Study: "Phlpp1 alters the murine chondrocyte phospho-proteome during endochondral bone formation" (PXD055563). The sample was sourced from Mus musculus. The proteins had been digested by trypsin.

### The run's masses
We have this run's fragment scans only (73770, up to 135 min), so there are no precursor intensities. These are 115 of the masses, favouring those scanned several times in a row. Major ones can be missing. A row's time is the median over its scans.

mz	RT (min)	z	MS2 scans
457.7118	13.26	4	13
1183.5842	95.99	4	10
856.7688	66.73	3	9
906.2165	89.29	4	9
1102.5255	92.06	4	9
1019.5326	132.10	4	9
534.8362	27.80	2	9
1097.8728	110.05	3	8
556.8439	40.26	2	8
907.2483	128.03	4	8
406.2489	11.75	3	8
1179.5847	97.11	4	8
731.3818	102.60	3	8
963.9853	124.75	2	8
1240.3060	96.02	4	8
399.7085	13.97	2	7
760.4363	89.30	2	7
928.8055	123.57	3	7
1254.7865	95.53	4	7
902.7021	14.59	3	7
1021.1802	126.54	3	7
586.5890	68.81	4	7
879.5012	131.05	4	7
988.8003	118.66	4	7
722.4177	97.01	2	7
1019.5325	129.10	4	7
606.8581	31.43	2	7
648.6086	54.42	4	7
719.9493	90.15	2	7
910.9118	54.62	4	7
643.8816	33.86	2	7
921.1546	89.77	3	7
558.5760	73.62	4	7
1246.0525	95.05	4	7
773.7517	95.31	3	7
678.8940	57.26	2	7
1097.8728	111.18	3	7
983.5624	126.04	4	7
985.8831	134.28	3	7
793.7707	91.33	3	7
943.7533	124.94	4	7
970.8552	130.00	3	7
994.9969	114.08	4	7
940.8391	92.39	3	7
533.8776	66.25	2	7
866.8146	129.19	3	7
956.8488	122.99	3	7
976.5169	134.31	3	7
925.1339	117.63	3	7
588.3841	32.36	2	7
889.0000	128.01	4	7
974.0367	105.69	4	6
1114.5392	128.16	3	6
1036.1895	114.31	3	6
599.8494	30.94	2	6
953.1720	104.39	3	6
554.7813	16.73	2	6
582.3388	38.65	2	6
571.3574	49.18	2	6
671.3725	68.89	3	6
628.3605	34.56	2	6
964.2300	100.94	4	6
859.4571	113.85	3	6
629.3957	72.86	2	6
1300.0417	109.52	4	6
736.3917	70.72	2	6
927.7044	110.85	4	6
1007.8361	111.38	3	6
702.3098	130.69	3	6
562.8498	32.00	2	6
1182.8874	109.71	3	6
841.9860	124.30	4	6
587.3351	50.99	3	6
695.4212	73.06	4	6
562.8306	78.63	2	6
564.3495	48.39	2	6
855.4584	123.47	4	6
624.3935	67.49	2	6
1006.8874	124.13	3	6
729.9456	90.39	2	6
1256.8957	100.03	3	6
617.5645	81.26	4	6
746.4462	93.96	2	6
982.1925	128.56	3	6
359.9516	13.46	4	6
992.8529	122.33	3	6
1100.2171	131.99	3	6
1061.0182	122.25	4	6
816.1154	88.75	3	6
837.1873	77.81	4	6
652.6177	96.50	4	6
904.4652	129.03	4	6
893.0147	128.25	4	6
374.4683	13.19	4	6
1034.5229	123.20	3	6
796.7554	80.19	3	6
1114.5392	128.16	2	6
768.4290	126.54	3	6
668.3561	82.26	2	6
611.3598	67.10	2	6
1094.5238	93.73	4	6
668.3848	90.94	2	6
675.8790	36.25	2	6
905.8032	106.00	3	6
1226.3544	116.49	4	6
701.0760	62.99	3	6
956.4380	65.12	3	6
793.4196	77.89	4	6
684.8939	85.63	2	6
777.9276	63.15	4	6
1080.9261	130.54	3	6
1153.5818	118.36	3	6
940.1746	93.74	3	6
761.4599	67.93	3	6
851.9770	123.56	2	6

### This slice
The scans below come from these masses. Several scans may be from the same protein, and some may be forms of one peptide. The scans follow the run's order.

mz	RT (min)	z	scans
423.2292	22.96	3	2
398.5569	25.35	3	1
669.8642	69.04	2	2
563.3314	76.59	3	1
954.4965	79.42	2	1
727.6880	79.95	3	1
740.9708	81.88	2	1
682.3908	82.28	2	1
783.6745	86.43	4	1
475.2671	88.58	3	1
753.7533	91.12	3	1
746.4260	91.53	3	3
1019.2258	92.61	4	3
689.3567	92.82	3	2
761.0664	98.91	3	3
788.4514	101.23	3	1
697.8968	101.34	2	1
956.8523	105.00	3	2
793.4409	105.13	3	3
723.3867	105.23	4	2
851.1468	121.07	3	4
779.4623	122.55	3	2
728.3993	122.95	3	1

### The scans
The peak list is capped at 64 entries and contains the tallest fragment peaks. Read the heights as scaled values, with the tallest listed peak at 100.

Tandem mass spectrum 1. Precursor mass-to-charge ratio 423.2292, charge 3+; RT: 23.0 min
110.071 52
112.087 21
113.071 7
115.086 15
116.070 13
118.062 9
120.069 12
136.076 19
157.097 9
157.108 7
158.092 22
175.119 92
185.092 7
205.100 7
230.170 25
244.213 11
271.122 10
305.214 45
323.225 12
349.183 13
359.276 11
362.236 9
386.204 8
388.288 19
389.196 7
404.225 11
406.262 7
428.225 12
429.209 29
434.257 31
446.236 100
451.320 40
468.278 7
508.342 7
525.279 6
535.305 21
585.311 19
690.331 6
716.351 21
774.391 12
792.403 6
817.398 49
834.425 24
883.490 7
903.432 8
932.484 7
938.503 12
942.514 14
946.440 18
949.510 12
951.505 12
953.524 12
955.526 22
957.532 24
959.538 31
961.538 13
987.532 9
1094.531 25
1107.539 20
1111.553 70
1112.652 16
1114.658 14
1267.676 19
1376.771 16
Best hit: [TMTpro]-ETMRPSSR (confidence 0.99)
What each peak is: 112.087 -> immonium R-NH3 | 157.108 -> y(1)-H2O | 158.092 -> y(1)-NH3 | 175.119 -> y(1) | 305.214 -> whole tag | 349.183 -> y(3) | 389.196 -> TMR internal | 406.262 -> a(1) | 428.225 -> y(4)-H2O | 429.209 -> y(4)-NH3 | 434.257 -> b(1) | 446.236 -> y(4) | 535.305 -> b(2) | 585.311 -> y(5)-NH3 | 716.351 -> y(6)-NH3 | 817.398 -> y(7)-NH3 | 834.425 -> y(7) | 1267.676 -> precursor

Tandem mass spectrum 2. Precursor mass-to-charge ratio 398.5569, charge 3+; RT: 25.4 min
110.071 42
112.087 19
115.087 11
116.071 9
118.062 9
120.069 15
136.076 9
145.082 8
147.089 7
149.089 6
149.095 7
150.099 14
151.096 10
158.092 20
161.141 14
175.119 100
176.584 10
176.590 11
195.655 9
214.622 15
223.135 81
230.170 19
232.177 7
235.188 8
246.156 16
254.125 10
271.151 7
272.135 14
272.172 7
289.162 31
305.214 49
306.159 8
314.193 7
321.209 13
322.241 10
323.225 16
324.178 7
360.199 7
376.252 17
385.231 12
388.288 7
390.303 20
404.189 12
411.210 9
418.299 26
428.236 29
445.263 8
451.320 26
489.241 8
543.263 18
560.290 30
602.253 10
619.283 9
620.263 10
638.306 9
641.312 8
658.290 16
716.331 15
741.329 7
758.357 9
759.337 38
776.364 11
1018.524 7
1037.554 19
Best hit: [TMTpro]-ITDDNRR (confidence 0.90)
What each peak is: 112.087 -> immonium R-NH3 | 158.092 -> y(1)-NH3 | 175.119 -> y(1) | 214.622 -> y(3)-NH3++ | 223.135 -> y(3)++ | 271.151 -> NR internal | 272.135 -> y(4)-NH3++ | 305.214 -> whole tag | 314.193 -> y(2)-NH3 | 390.303 -> a(1) | 418.299 -> b(1) | 428.236 -> y(3)-NH3 | 445.263 -> y(3) | 543.263 -> y(4)-NH3 | 560.290 -> y(4) | 658.290 -> y(5)-NH3 | 758.357 -> y(6)-H2O | 759.337 -> y(6)-NH3 | 776.364 -> y(6)

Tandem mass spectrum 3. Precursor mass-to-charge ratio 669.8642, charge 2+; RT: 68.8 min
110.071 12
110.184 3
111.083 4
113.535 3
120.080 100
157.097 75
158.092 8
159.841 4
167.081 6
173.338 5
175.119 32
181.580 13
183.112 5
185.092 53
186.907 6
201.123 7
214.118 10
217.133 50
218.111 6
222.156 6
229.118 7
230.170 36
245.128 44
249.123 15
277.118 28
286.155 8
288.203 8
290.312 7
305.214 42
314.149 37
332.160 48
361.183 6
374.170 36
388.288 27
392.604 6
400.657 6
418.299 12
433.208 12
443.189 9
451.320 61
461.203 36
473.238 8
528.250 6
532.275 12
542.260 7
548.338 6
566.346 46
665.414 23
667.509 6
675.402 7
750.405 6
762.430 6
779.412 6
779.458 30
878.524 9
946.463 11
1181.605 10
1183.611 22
Best hit: SPFEVNVDK[TMTpro] (confidence 0.99)
What each peak is: 120.080 -> immonium F | 157.097 -> a(2) | 167.081 -> b(2)-H2O | 185.092 -> b(2) | 201.123 -> EV-CO internal | 214.118 -> VN internal | 217.133 -> PF-CO internal | 229.118 -> EV internal | 245.128 -> PF internal | 249.123 -> FE-CO internal | 277.118 -> FE internal | 305.214 -> whole tag | 314.149 -> b(3)-H2O | 332.160 -> b(3) | 374.170 -> PFE internal | 433.208 -> a(4) | 443.189 -> b(4)-H2O | 451.320 -> y(1) | 461.203 -> b(4) | 473.238 -> PFEV internal | 542.260 -> b(5)-H2O | 548.338 -> y(2)-H2O | 566.346 -> y(2) | 665.414 -> y(3) | 762.430 -> y(4)-NH3 | 779.458 -> y(4) | 878.524 -> y(5)

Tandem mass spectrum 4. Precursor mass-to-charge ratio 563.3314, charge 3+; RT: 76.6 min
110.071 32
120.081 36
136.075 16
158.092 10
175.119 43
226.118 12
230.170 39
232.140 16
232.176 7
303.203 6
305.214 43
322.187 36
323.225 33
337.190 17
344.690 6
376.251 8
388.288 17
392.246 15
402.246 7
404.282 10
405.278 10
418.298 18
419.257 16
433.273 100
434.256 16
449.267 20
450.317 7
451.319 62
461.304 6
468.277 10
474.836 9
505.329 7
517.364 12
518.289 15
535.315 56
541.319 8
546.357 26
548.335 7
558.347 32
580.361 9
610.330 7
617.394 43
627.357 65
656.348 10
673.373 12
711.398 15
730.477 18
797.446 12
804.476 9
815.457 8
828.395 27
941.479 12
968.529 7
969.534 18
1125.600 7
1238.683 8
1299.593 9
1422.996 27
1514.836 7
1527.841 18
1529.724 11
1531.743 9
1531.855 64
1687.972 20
Best hit: [TMTpro]-QLALIGDDINRR (confidence 0.99)
What each peak is: 158.092 -> y(1)-NH3 | 175.119 -> y(1) | 305.214 -> whole tag | 337.190 -> y(5)++ | 405.278 -> a(1) | 433.273 -> b(1) | 541.319 -> y(4)-NH3 | 546.357 -> b(2) | 558.347 -> y(4) | 617.394 -> b(3) | 656.348 -> y(5)-NH3 | 673.373 -> y(5) | 730.477 -> b(4) | 828.395 -> y(7)-NH3 | 941.479 -> y(8)-NH3 | 1125.600 -> y(10)-NH3 | 1238.683 -> y(11)-NH3 | 1687.972 -> precursor

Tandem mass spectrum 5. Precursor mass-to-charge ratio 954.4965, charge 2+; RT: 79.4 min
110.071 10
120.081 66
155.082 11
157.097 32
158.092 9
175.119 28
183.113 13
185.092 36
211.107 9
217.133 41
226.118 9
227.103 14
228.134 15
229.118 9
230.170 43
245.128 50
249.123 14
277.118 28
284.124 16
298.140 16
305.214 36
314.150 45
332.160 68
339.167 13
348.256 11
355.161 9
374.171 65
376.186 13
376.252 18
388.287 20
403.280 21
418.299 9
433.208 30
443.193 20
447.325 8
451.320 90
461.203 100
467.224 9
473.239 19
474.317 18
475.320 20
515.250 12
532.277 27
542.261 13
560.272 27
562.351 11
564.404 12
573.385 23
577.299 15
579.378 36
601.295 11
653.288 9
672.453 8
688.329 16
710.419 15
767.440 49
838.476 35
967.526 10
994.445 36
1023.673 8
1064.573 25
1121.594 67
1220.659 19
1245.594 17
Best hit: SPFEVQVGPEAGMQK[TMTpro] (confidence 0.99)
What each peak is: 120.081 -> immonium F | 155.082 -> GP internal | 157.097 -> a(2) | 185.092 -> b(2) | 211.107 -> EV-H2O internal | 217.133 -> PF-CO internal | 227.103 -> PE internal | 228.134 -> VQ internal | 229.118 -> EV internal | 245.128 -> PF internal | 249.123 -> FE-CO internal | 277.118 -> FE internal | 284.124 -> GPE internal | 298.140 -> PEA internal | 305.214 -> whole tag | 314.150 -> b(3)-H2O | 332.160 -> b(3) | 355.161 -> GPEA internal | 374.171 -> PFE internal | 376.186 -> FEV internal | 433.208 -> a(4) | 443.193 -> b(4)-H2O | 451.320 -> y(1) | 461.203 -> b(4) | 473.239 -> PFEV internal | 532.277 -> a(5) | 542.261 -> b(5)-H2O | 560.272 -> b(5) | 562.351 -> y(2)-NH3 | 579.378 -> y(2) | 601.295 -> PFEVQ internal | 688.329 -> b(6) | 710.419 -> y(3) | 767.440 -> y(4) | 838.476 -> y(5) | 967.526 -> y(6) | 1064.573 -> y(7) | 1121.594 -> y(8) | 1220.659 -> y(9)

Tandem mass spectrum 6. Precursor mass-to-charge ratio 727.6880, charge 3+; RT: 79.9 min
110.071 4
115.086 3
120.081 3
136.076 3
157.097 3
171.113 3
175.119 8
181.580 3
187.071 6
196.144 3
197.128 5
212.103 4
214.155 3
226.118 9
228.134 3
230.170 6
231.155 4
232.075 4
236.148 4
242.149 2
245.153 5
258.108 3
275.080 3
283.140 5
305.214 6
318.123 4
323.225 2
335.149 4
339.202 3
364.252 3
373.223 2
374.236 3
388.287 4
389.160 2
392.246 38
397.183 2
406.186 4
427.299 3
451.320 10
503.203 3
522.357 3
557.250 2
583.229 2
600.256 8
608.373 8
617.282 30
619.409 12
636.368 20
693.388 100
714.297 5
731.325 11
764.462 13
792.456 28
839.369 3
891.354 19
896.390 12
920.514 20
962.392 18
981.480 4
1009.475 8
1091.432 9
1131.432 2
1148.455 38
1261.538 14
Best hit: [TMTpro]-SPFGVQIGEAC[Carbamidomethyl]NPNAC[Carbamidomethyl]R (confidence 0.99)
What each peak is: 120.081 -> immonium F | 157.097 -> GV internal | 171.113 -> IG internal | 175.119 -> y(1) | 187.071 -> GE internal | 212.103 -> NP internal | 214.155 -> QI-CO internal | 228.134 -> VQ internal | 232.075 -> AC[Carbamidomethyl] internal | 242.149 -> QI internal | 258.108 -> GEA internal | 275.080 -> C[Carbamidomethyl]N internal | 283.140 -> PNA internal | 305.214 -> whole tag | 318.123 -> y(2)-NH3 | 335.149 -> y(2) | 364.252 -> a(1) | 389.160 -> y(3)-NH3 | 392.246 -> b(1) | 397.183 -> NPNA internal | 406.186 -> y(3) | 503.203 -> y(4)-NH3 | 600.256 -> y(5)-NH3 | 608.373 -> a(3) | 617.282 -> y(5) | 636.368 -> b(3) | 693.388 -> b(4) | 714.297 -> y(6)-NH3 | 731.325 -> y(6) | 764.462 -> a(5) | 792.456 -> b(5) | 891.354 -> y(7) | 920.514 -> b(6) | 962.392 -> y(8) | 1091.432 -> y(9) | 1131.432 -> y(10)-NH3 | 1148.455 -> y(10) | 1261.538 -> y(11)

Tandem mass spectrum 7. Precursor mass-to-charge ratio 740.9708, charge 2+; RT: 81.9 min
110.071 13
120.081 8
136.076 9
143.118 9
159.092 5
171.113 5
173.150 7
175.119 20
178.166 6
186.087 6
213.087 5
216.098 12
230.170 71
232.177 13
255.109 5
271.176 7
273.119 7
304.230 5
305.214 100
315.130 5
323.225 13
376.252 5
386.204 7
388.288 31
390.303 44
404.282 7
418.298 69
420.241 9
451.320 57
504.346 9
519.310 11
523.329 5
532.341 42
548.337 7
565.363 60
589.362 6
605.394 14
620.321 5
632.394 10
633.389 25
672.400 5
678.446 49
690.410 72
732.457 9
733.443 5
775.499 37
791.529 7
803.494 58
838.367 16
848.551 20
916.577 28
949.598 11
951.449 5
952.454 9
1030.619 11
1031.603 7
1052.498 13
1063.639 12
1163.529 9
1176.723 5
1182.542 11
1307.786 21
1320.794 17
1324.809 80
Best hit: [TMTpro]-LNTGILNK[TMTpro] (confidence 0.99)
What each peak is: 143.118 -> GI-CO internal | 171.113 -> GI internal | 216.098 -> NT internal | 255.109 -> NTG-H2O internal | 273.119 -> NTG internal | 305.214 -> whole tag | 386.204 -> NTGI internal | 390.303 -> a(1) | 418.298 -> b(1) | 451.320 -> y(1) | 504.346 -> a(2) | 532.341 -> b(2) | 548.337 -> y(2)-NH3 | 565.363 -> y(2) | 605.394 -> a(3) | 633.389 -> b(3) | 672.400 -> b(4)-H2O | 678.446 -> y(3) | 690.410 -> b(4) | 732.457 -> precursor-NH3++ | 775.499 -> a(5) | 791.529 -> y(4) | 803.494 -> b(5) | 848.551 -> y(5) | 916.577 -> b(6) | 949.598 -> y(6) | 1030.619 -> b(7) | 1063.639 -> y(7)

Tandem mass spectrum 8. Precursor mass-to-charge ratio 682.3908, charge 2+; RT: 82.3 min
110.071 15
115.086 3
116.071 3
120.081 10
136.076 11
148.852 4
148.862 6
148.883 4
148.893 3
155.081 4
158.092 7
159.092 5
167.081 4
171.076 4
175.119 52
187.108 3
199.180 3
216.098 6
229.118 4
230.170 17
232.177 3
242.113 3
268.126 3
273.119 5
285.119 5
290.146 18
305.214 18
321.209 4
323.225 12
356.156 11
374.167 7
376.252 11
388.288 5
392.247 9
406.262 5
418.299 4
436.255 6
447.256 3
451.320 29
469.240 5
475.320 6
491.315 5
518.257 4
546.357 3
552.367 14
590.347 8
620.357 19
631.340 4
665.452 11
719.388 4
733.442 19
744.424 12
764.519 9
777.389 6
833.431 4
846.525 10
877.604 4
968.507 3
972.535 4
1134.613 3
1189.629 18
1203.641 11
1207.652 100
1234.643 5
Best hit: [TMTpro]-SVELLVEDR (confidence 0.99)
What each peak is: 158.092 -> y(1)-NH3 | 175.119 -> y(1) | 273.119 -> y(2)-NH3 | 290.146 -> y(2) | 305.214 -> whole tag | 392.247 -> b(1) | 491.315 -> b(2) | 518.257 -> y(4) | 620.357 -> b(3) | 631.340 -> y(5) | 733.442 -> b(4) | 744.424 -> y(6) | 846.525 -> b(5) | 972.535 -> y(8)

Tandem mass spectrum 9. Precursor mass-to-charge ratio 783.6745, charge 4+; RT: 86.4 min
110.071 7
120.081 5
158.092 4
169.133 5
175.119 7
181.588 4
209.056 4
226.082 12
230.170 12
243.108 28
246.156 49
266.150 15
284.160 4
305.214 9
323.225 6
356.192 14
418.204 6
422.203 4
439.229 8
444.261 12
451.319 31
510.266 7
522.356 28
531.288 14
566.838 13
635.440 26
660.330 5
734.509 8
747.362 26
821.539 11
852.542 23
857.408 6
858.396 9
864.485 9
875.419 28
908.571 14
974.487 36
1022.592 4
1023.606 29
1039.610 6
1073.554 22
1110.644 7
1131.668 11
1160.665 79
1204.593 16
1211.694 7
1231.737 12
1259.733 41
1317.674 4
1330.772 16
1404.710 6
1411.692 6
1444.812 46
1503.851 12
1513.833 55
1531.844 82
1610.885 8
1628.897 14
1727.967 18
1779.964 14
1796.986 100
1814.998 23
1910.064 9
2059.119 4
Best hit: [TMTpro]-K[TMTpro]N[Deamidated]GNHVANSPVSIMVVQSEIGDAR (confidence 0.90); [TMTpro]-K[TMTpro]NGN[Deamidated]HVANSPVSIMVVQSEIGDAR (confidence 0.05)
The doubt is over which residue is modified.
What each peak is (first sequence): 110.071 -> immonium H | 158.092 -> y(1)-NH3 | 175.119 -> y(1) | 246.156 -> y(2) | 266.150 -> y(5)++ | 284.160 -> SPV internal | 305.214 -> whole tag | 418.204 -> y(4) | 444.261 -> b(7)+++ | 531.288 -> y(5) | 660.330 -> y(6) | 747.362 -> y(7) | 852.542 -> b(2) | 857.408 -> y(8)-H2O | 858.396 -> y(8)-NH3 | 864.485 -> b(11)++ | 875.419 -> y(8) | 974.487 -> y(9) | 1023.606 -> b(4) | 1073.554 -> y(10) | 1160.665 -> b(5) | 1204.593 -> y(11) | 1231.737 -> a(6) | 1259.733 -> b(6) | 1317.674 -> y(12) | 1330.772 -> b(7) | 1404.710 -> y(13) | 1444.812 -> b(8) | 1503.851 -> a(9) | 1513.833 -> b(9)-H2O | 1531.844 -> b(9) | 1610.885 -> b(10)-H2O | 1628.897 -> b(10) | 1727.967 -> b(11) | 1796.986 -> b(12)-H2O | 1814.998 -> b(12) | 1910.064 -> b(13)-H2O | 2059.119 -> b(14)

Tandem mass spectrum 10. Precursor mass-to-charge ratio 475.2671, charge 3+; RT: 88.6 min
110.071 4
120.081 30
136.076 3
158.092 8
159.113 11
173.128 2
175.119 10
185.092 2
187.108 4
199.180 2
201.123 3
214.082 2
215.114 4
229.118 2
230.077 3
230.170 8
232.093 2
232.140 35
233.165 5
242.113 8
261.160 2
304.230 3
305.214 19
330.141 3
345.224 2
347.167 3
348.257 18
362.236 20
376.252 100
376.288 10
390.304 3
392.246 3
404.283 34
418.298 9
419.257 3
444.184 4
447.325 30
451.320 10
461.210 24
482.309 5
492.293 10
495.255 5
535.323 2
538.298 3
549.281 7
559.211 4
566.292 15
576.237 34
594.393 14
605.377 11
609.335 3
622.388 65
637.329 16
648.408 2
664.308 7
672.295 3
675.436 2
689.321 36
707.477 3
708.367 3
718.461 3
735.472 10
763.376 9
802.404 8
Best hit: [TMTpro]-AVFILDNDGR (confidence 0.99)
What each peak is: 120.081 -> immonium F | 158.092 -> y(1)-NH3 | 175.119 -> y(1) | 201.123 -> LD-CO internal | 215.114 -> y(2)-NH3 | 229.118 -> LD internal | 230.077 -> DN internal | 232.140 -> y(2) | 233.165 -> FI-CO internal | 261.160 -> FI internal | 305.214 -> whole tag | 330.141 -> y(3)-NH3 | 347.167 -> y(3) | 348.257 -> a(1) | 376.252 -> b(1) | 444.184 -> y(4)-NH3 | 447.325 -> a(2) | 461.210 -> y(4) | 559.211 -> y(5)-NH3 | 576.237 -> y(5) | 594.393 -> a(3) | 622.388 -> b(3) | 672.295 -> y(6)-NH3 | 689.321 -> y(6) | 707.477 -> a(4) | 735.472 -> b(4) | 802.404 -> y(7)

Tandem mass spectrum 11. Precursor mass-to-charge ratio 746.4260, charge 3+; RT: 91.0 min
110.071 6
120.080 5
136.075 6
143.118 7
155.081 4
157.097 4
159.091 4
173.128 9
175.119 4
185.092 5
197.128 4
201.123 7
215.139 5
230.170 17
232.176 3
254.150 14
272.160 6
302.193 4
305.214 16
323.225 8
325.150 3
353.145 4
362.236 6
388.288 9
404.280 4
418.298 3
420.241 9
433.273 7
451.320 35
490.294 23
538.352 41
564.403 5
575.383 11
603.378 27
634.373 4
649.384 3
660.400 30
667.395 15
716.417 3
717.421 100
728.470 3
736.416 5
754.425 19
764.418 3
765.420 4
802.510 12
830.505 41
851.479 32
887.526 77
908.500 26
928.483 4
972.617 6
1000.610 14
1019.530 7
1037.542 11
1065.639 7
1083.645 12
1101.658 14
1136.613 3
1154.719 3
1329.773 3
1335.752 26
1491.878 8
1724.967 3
Best hit: [TMTpro]-GAGIGGLGITVEGPSESK[TMTpro] (confidence 0.99)
What each peak is: 155.081 -> GP internal | 157.097 -> PS-CO internal | 173.128 -> TV-CO internal | 185.092 -> PS internal | 197.128 -> IT-H2O internal | 201.123 -> TV internal | 215.139 -> IT internal | 254.150 -> GIT-H2O internal | 272.160 -> GIT internal | 305.214 -> whole tag | 362.236 -> b(1) | 433.273 -> b(2) | 451.320 -> y(1) | 490.294 -> b(3) | 538.352 -> y(2) | 575.383 -> a(4) | 603.378 -> b(4) | 649.384 -> y(3)-H2O | 660.400 -> b(5) | 667.395 -> y(3) | 717.421 -> b(6) | 736.416 -> y(4)-H2O | 754.425 -> y(4) | 802.510 -> a(7) | 830.505 -> b(7) | 851.479 -> y(5) | 887.526 -> b(8) | 908.500 -> y(6) | 972.617 -> a(9) | 1000.610 -> b(9) | 1019.530 -> y(7)-H2O | 1037.542 -> y(7) | 1083.645 -> b(10)-H2O | 1101.658 -> b(10) | 1136.613 -> y(8) | 1329.773 -> b(12)

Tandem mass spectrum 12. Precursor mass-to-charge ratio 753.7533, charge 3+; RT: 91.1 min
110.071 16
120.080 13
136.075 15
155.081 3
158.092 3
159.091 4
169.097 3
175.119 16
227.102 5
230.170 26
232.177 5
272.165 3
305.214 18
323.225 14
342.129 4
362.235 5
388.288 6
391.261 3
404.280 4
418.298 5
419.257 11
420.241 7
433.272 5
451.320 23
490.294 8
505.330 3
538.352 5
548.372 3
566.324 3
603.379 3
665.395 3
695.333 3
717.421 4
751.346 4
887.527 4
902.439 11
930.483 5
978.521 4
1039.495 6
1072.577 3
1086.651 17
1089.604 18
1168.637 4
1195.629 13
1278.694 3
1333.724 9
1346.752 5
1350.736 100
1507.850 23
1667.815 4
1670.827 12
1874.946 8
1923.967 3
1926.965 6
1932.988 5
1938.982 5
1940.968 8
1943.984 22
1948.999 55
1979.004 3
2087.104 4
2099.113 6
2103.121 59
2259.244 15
Best hit: [TMTpro]-GAGIGGLGITVEGPSESK[TMTpro] + a sodium ion in place of a proton (+21.982 Da) (site open) (confidence 0.40)
What each peak is: 305.214 -> whole tag | 362.235 -> b(1) | 433.272 -> b(2) | 451.320 -> y(1) | 490.294 -> b(3) | 538.352 -> y(2) | 603.379 -> b(4) | 717.421 -> b(6) | 887.527 -> b(8) | 930.483 -> y(6) | 2259.244 -> precursor

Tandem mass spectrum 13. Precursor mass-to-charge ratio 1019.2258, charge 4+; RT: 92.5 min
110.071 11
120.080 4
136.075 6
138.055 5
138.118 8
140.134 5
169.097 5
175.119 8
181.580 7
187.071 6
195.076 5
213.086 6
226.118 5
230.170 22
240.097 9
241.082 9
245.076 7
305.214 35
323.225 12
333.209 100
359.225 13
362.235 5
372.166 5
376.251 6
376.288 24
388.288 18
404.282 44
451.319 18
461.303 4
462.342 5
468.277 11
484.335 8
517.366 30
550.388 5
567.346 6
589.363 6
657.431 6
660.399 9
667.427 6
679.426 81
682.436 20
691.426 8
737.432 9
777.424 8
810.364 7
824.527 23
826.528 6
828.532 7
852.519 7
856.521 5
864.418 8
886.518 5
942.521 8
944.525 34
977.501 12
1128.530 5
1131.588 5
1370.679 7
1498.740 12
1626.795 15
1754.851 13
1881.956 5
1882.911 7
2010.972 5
Best hit: [TMTpro]-AAC[Carbamidomethyl]EQLHQQQQQQQEETTAATLLLQGEEEGEED (confidence 0.90)
What each peak is: 110.071 -> immonium H | 245.076 -> y(2)-H2O | 305.214 -> whole tag | 376.251 -> b(1) | 864.418 -> b(5) | 977.501 -> b(6) | 1370.679 -> b(9) | 1498.740 -> b(10) | 1626.795 -> b(11) | 1754.851 -> b(12) | 1882.911 -> b(13) | 2010.972 -> b(14)

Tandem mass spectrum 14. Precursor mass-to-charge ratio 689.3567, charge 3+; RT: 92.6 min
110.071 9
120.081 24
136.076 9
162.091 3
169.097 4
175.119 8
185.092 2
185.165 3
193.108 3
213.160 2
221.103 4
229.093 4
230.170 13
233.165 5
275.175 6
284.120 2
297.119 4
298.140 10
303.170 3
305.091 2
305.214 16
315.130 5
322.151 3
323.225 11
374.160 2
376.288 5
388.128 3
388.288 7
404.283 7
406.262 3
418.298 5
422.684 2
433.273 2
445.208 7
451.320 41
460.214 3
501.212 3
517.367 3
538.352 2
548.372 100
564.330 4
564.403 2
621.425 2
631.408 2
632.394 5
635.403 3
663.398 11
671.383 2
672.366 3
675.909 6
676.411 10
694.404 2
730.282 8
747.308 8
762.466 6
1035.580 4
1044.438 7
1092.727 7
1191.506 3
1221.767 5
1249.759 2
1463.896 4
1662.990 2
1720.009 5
Best hit: SGC[Carbamidomethyl]TINNPAEFIVDPK[TMTpro] (confidence 0.99)
What each peak is: 120.081 -> immonium F | 169.097 -> PA internal | 185.165 -> IV-CO internal | 213.160 -> IV internal | 229.093 -> NN internal | 298.140 -> PAE internal | 305.091 -> b(3) | 305.214 -> whole tag | 388.128 -> b(4)-H2O | 445.208 -> PAEF internal | 451.320 -> y(1) | 501.212 -> b(5)-H2O | 548.372 -> y(2) | 663.398 -> y(3) | 730.282 -> b(7)-NH3 | 747.308 -> b(7) | 762.466 -> y(4) | 1044.438 -> b(10) | 1191.506 -> b(11)

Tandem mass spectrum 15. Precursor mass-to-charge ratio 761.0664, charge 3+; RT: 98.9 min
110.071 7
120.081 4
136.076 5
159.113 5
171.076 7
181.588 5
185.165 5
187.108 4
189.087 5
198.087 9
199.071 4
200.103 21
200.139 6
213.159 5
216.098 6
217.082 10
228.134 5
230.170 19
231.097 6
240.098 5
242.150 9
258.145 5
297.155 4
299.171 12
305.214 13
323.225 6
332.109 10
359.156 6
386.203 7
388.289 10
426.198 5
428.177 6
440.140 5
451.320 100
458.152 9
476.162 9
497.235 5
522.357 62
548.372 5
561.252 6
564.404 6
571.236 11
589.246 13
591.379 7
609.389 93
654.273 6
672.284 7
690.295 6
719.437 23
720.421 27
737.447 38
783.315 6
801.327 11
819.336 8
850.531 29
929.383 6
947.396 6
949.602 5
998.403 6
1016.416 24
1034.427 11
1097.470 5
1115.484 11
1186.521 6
Best hit: TDDSGLTEQSVAQVLQSAK[TMTpro] (confidence 0.99)
What each peak is: 159.113 -> SV-CO internal | 185.165 -> VL-CO internal | 187.108 -> SV internal | 189.087 -> a(2) | 198.087 -> QS-H2O internal | 199.071 -> b(2)-H2O | 200.103 -> AQ internal | 200.139 -> QV-CO internal | 213.159 -> VL internal | 216.098 -> QS internal | 217.082 -> b(2) | 228.134 -> QV internal | 231.097 -> TE internal | 242.150 -> LQ internal | 258.145 -> SGL internal | 299.171 -> VAQ internal | 305.214 -> whole tag | 332.109 -> b(3) | 359.156 -> TEQ internal | 386.203 -> QSVA internal | 451.320 -> y(1) | 458.152 -> b(5)-H2O | 476.162 -> b(5) | 522.357 -> y(2) | 561.252 -> a(6) | 571.236 -> b(6)-H2O | 589.246 -> b(6) | 591.379 -> y(3)-H2O | 609.389 -> y(3) | 672.284 -> b(7)-H2O | 690.295 -> b(7) | 719.437 -> y(4)-H2O | 720.421 -> y(4)-NH3 | 737.447 -> y(4) | 801.327 -> b(8)-H2O | 819.336 -> b(8) | 850.531 -> y(5) | 929.383 -> b(9)-H2O | 947.396 -> b(9) | 949.602 -> y(6) | 1016.416 -> b(10)-H2O | 1034.427 -> b(10) | 1115.484 -> b(11)-H2O | 1186.521 -> b(12)-H2O

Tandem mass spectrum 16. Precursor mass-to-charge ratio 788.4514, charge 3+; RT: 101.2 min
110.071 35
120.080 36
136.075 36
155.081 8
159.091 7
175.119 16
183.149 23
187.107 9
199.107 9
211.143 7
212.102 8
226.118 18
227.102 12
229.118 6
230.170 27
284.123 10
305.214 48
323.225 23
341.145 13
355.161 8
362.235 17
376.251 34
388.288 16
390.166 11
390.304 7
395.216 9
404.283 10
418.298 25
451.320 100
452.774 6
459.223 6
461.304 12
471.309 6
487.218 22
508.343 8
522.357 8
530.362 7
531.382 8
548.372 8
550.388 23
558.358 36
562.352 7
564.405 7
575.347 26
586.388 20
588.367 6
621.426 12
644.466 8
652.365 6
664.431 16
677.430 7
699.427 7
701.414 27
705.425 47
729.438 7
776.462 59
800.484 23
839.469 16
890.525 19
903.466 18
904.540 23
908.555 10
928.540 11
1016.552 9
Best hit: [TMTpro]-APLN[Deamidated]VQFSSPLPGEAVK[TMTpro] (confidence 0.99)
What each peak is: 120.080 -> immonium F | 284.123 -> PGE internal | 305.214 -> whole tag | 355.161 -> PGEA internal | 376.251 -> b(1) | 451.320 -> y(1) | 452.774 -> y(6)++ | 550.388 -> y(2) | 586.388 -> b(3) | 621.426 -> y(3) | 701.414 -> b(4) | 800.484 -> b(5) | 904.540 -> y(6) | 928.540 -> b(6)

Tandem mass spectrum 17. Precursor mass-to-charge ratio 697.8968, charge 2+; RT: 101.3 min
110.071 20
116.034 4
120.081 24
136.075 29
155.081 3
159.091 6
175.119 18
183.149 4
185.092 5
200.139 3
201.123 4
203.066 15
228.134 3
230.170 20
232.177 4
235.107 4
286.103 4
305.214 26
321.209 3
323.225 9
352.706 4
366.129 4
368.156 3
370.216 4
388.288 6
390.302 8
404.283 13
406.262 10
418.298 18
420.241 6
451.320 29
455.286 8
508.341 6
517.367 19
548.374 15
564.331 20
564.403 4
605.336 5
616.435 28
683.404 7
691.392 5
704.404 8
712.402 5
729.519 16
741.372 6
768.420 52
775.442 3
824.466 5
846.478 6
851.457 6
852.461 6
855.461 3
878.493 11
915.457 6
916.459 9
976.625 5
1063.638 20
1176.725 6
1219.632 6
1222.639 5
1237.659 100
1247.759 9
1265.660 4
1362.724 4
Best hit: [TMTpro]-GGWVAALNFR (confidence 0.90)
What each peak is: 120.081 -> immonium F | 159.091 -> immonium W | 175.119 -> y(1) | 305.214 -> whole tag | 605.336 -> b(3) | 691.392 -> y(6) | 704.404 -> b(4) | 775.442 -> b(5) | 846.478 -> b(6)
Another precursor seems to contribute: [TMTpro]-VLVIPSSNVSITTSTIR/3 at m/z 697.75, with 517.367 -> b(2) | 616.435 -> b(3) | 729.519 -> b(4) | 878.493 -> y(8) | 1362.724 -> y(13)

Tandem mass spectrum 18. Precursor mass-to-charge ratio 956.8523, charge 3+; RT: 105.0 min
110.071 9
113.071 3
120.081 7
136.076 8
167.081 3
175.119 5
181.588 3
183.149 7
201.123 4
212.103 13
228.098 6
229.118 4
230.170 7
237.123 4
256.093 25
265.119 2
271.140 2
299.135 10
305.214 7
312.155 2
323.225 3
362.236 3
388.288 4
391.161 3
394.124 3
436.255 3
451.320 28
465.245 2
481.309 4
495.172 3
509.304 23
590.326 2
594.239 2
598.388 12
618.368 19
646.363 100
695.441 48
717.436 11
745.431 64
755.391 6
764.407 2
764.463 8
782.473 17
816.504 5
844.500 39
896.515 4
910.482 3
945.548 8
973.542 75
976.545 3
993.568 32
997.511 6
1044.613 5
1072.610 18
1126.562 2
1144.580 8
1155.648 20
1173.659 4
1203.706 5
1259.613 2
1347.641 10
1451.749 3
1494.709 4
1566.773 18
Best hit: [TMTpro]-GFHVVEVTYDDVPIPNSPFK[TMTpro] (confidence 0.99)
What each peak is: 110.071 -> immonium H | 120.081 -> immonium F | 136.076 -> immonium Y | 201.123 -> VT internal | 212.103 -> PN internal | 229.118 -> VE internal | 237.123 -> TY-CO internal | 265.119 -> TY internal | 299.135 -> PNS internal | 305.214 -> whole tag | 312.155 -> DVP internal | 362.236 -> b(1) | 394.124 -> YDD internal | 451.320 -> y(1) | 465.245 -> HVVE internal | 481.309 -> a(2) | 495.172 -> TYDD internal | 509.304 -> b(2) | 598.388 -> y(2) | 618.368 -> a(3) | 646.363 -> b(3) | 695.441 -> y(3) | 717.436 -> a(4) | 745.431 -> b(4) | 764.463 -> y(4)-H2O | 782.473 -> y(4) | 816.504 -> a(5) | 844.500 -> b(5) | 896.515 -> y(5) | 945.548 -> a(6) | 973.542 -> b(6) | 976.545 -> y(6)-NH3 | 993.568 -> y(6) | 1044.613 -> a(7) | 1072.610 -> b(7) | 1155.648 -> b(8)-H2O | 1173.659 -> b(8) | 1203.706 -> y(8) | 1451.749 -> b(10) | 1566.773 -> b(11)

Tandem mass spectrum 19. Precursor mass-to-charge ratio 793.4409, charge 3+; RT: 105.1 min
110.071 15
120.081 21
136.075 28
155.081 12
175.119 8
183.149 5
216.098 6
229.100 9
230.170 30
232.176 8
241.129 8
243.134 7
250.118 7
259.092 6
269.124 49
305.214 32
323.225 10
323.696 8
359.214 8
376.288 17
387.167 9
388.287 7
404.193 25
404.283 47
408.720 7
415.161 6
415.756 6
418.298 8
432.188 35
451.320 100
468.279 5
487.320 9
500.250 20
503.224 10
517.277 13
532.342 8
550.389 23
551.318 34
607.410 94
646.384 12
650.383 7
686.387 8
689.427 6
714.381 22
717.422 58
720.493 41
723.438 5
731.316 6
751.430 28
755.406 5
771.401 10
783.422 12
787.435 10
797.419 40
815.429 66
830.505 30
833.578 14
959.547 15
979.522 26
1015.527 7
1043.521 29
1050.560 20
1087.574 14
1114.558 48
Best hit: [TMTpro]-VM[Oxidation]YTPMAPGNYLIGVK[TMTpro] (confidence 0.99)
What each peak is: 136.075 -> immonium Y | 155.081 -> PG internal | 229.100 -> PM internal | 269.124 -> PGN internal | 305.214 -> whole tag | 376.288 -> a(1) | 404.283 -> b(1) | 432.188 -> PGNY internal | 451.320 -> y(1) | 487.320 -> b(2)-CH4SO | 550.389 -> y(2) | 551.318 -> b(2) | 607.410 -> y(3) | 650.383 -> b(3)-CH4SO | 686.387 -> a(3) | 714.381 -> b(3) | 720.493 -> y(4) | 751.430 -> b(4)-CH4SO | 787.435 -> precursor-H2O+++ | 797.419 -> b(4)-H2O | 815.429 -> b(4) | 833.578 -> y(5) | 979.522 -> b(6)-CH4SO | 1015.527 -> a(6) | 1043.521 -> b(6) | 1050.560 -> b(7)-CH4SO | 1114.558 -> b(7)

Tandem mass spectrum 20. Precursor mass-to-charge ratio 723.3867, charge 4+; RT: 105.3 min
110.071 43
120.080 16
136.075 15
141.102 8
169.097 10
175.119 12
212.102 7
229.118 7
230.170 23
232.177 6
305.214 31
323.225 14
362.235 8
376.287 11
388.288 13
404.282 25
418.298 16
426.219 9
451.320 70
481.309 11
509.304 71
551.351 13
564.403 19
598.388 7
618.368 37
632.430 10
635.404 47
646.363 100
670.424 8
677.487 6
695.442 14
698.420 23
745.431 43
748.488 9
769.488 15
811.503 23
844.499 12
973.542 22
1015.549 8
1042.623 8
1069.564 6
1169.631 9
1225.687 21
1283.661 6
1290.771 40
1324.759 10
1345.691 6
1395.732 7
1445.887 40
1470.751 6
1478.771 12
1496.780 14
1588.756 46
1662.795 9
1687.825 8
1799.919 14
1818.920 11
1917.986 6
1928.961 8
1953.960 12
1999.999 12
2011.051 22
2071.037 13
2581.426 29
Against scan 18, the neutral mass is about 21.98 Da heavier. Recurring here: that scan's b(2), b(3), b(4), b(5), b(6), y(1), y(2) and y(3). Shifted by that mass: that scan's b(11) to 1588.756.
Best hit: [TMTpro]-GFHVVEVTYDDVPIPNSPFK[TMTpro] with a sodium ion in place of a proton (+21.982 Da) (unlocalised) (confidence 0.90)
What each peak is: 110.071 -> immonium H | 120.080 -> immonium F | 136.075 -> immonium Y | 212.102 -> PN internal | 229.118 -> VE internal | 305.214 -> whole tag | 362.235 -> b(1) | 451.320 -> y(1) | 481.309 -> a(2) | 509.304 -> b(2) | 598.388 -> y(2) | 618.368 -> a(3) | 646.363 -> b(3) | 695.442 -> y(3) | 745.431 -> b(4) | 844.499 -> b(5) | 973.542 -> b(6) | 1588.756 -> b(11) | 1687.825 -> b(12) | 1818.920 -> y(13) | 1917.986 -> y(14)

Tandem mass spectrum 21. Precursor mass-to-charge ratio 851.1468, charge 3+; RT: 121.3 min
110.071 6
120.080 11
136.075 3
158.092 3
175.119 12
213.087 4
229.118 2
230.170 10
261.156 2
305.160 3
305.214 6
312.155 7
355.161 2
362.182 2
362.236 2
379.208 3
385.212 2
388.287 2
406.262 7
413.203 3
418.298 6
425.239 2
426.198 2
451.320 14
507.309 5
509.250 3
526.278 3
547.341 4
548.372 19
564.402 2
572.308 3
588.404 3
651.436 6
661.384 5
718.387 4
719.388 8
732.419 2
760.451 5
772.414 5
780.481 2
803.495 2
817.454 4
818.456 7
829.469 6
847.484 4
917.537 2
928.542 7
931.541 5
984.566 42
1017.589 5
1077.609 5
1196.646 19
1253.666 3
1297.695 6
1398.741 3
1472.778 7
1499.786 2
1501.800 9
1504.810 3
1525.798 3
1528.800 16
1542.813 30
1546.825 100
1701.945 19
Best hit: [TMTpro]-LENVSVALEFLDHESIK[TMTpro] (confidence 0.99)
What each peak is: 110.071 -> immonium H | 120.080 -> immonium F | 305.214 -> whole tag | 418.298 -> b(1) | 451.320 -> y(1) | 547.341 -> b(2) | 564.402 -> y(2) | 651.436 -> y(3) | 661.384 -> b(3) | 760.451 -> b(4) | 780.481 -> y(4) | 829.469 -> b(5)-H2O | 847.484 -> b(5) | 917.537 -> y(5) | 928.542 -> b(6)-H2O | 1017.589 -> b(7)
Another precursor seems to contribute: [TMTpro]-TTPDVIFVFGFR/2 at m/z 851.98, with 175.119 -> y(1) | 379.208 -> y(3) | 507.309 -> b(2) | 526.278 -> y(4) | 719.388 -> b(4) | 772.414 -> y(6) | 818.456 -> b(5) | 931.541 -> b(6) | 984.566 -> y(8) | 1196.646 -> y(10) | 1297.695 -> y(11)

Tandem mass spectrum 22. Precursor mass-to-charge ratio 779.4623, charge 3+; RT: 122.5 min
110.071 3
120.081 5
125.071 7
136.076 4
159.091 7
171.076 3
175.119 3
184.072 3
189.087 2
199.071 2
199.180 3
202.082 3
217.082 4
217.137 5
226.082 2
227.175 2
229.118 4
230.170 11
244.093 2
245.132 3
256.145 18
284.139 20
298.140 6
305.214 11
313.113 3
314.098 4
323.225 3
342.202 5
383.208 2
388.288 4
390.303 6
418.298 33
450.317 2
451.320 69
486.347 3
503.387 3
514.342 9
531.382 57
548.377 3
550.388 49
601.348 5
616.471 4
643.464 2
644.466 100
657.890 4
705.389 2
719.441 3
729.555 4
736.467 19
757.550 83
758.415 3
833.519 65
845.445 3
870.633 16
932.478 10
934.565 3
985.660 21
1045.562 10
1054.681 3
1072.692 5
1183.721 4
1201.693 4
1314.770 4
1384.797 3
Best hit: [TMTpro]-LIIILDSENSTPWVK[TMTpro] (confidence 0.99)
What each peak is: 159.091 -> immonium W | 171.076 -> ST-H2O internal | 184.072 -> NS-H2O internal | 189.087 -> ST internal | 199.071 -> SE-H2O internal | 199.180 -> II-CO internal | 202.082 -> NS internal | 217.082 -> SE internal | 226.082 -> EN-H2O internal | 227.175 -> II internal | 229.118 -> LD internal | 244.093 -> EN internal | 256.145 -> PW-CO internal | 284.139 -> PW internal | 305.214 -> whole tag | 342.202 -> ILD internal | 383.208 -> PWV internal | 390.303 -> a(1) | 418.298 -> b(1) | 451.320 -> y(1) | 503.387 -> a(2) | 531.382 -> b(2) | 550.388 -> y(2) | 616.471 -> a(3) | 644.466 -> b(3) | 719.441 -> y(3)-NH3 | 729.555 -> a(4) | 736.467 -> y(3) | 757.550 -> b(4) | 833.519 -> y(4) | 870.633 -> b(5) | 934.565 -> y(5) | 985.660 -> b(6) | 1054.681 -> b(7)-H2O | 1072.692 -> b(7) | 1183.721 -> b(8)-H2O | 1384.797 -> b(10)-H2O

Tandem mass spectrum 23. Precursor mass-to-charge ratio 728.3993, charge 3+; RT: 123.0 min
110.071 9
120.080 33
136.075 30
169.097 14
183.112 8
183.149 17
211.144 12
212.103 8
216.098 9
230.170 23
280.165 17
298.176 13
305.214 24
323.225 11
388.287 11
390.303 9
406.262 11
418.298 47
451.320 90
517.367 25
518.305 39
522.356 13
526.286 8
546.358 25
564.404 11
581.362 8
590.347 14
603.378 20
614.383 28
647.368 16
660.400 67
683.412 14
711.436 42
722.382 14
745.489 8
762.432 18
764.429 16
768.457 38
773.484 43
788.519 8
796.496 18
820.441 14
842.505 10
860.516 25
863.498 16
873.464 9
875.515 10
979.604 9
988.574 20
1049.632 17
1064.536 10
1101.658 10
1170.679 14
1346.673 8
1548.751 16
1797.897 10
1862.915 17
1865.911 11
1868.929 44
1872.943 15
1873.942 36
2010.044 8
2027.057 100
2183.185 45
Best hit: [TMTpro]-TAMNVNEIFMAIAK[TMTpro] and a sodium ion in place of a proton (+21.982 Da), position not fixed by the fragments (confidence 0.40)
What each peak is: 120.080 -> immonium F | 305.214 -> whole tag | 406.262 -> b(1) | 451.320 -> y(1) | 522.356 -> y(2) | 722.382 -> b(4) | 1346.673 -> b(9) | 1548.751 -> b(11) | 2183.185 -> precursor

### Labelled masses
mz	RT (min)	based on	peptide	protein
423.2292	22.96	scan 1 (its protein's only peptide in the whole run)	[TMTpro]-ETMRPSSR	Ehmt2 (rests on one peptide)
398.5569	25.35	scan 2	[TMTpro]-ITDDNRR	Flnb
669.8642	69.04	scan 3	SPFEVNVDK[TMTpro]	Flnb
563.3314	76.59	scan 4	[TMTpro]-QLALIGDDINRR	Bak1
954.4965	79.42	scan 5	SPFEVQVGPEAGMQK[TMTpro]	Flnb
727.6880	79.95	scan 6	[TMTpro]-SPFGVQIGEAC[Carbamidomethyl]NPNAC[Carbamidomethyl]R	Flnb
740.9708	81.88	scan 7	[TMTpro]-LNTGILNK[TMTpro]	Top1
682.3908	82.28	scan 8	[TMTpro]-SVELLVEDR	Flnb
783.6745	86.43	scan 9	[TMTpro]-K[TMTpro]N[Deamidated]GNHVANSPVSIMVVQSEIGDAR (site uncertain)	Flnb
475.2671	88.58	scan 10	[TMTpro]-AVFILDNDGR	Copz2
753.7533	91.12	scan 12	[TMTpro]-GAGIGGLGITVEGPSESK[TMTpro], carrying a sodium ion in place of a proton (+21.982 Da) at an undetermined site (only a guess)	Flnb, if the peptide is right
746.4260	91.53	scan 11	[TMTpro]-GAGIGGLGITVEGPSESK[TMTpro]	Flnb
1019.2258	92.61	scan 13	[TMTpro]-AAC[Carbamidomethyl]EQLHQQQQQQQEETTAATLLLQGEEEGEED	Pura
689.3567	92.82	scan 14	SGC[Carbamidomethyl]TINNPAEFIVDPK[TMTpro]	Flnb
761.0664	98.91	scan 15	TDDSGLTEQSVAQVLQSAK[TMTpro]	Copz2
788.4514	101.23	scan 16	[TMTpro]-APLN[Deamidated]VQFSSPLPGEAVK[TMTpro]	Flnb
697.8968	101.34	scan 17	[TMTpro]-GGWVAALNFR	Bak1
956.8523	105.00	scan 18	[TMTpro]-GFHVVEVTYDDVPIPNSPFK[TMTpro]	Flnb
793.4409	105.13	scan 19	[TMTpro]-VM[Oxidation]YTPMAPGNYLIGVK[TMTpro]	Flnb
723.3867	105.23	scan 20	[TMTpro]-GFHVVEVTYDDVPIPNSPFK[TMTpro] plus a sodium ion in place of a proton (+21.982 Da), site not determined	Flnb
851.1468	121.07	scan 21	[TMTpro]-LENVSVALEFLDHESIK[TMTpro]	Flnb
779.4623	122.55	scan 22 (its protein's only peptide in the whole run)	[TMTpro]-LIIILDSENSTPWVK[TMTpro]	Tmem168 (rests on one peptide)
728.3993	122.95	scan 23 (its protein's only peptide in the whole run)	[TMTpro]-TAMNVNEIFMAIAK[TMTpro] and a sodium ion in place of a proton (+21.982 Da), position not fixed by the fragments (only a guess)	Rab5c, if the peptide is right (rests on one peptide)

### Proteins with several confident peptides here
- Scans 2, 3, 5, 6, 8, 9, 11, 14, 16, 18, 19, 20 and 21: 12 peptides of Filamin-B (Flnb, Q80X90). These scans cover residues 77-93, 341-349, 401-409, 440-456, 537-551, 658-673, 878-894, 1300-1319, 1355-1372, 1908-1914, 1980-2003 and 2440-2455 of its 2602 residues. Scan 12 may belong here too.
- Scans 4 and 17: 2 peptides of Bcl-2 homologous antagonist/killer (Bak1, O08734). These scans cover residues 75-86 and 173-182 of its 209 residues.
- Scans 10 and 15: 2 peptides of Coatomer subunit zeta-2 (Copz2, Q9JHH9). These scans cover residues 43-52 and 178-196 of its 205 residues.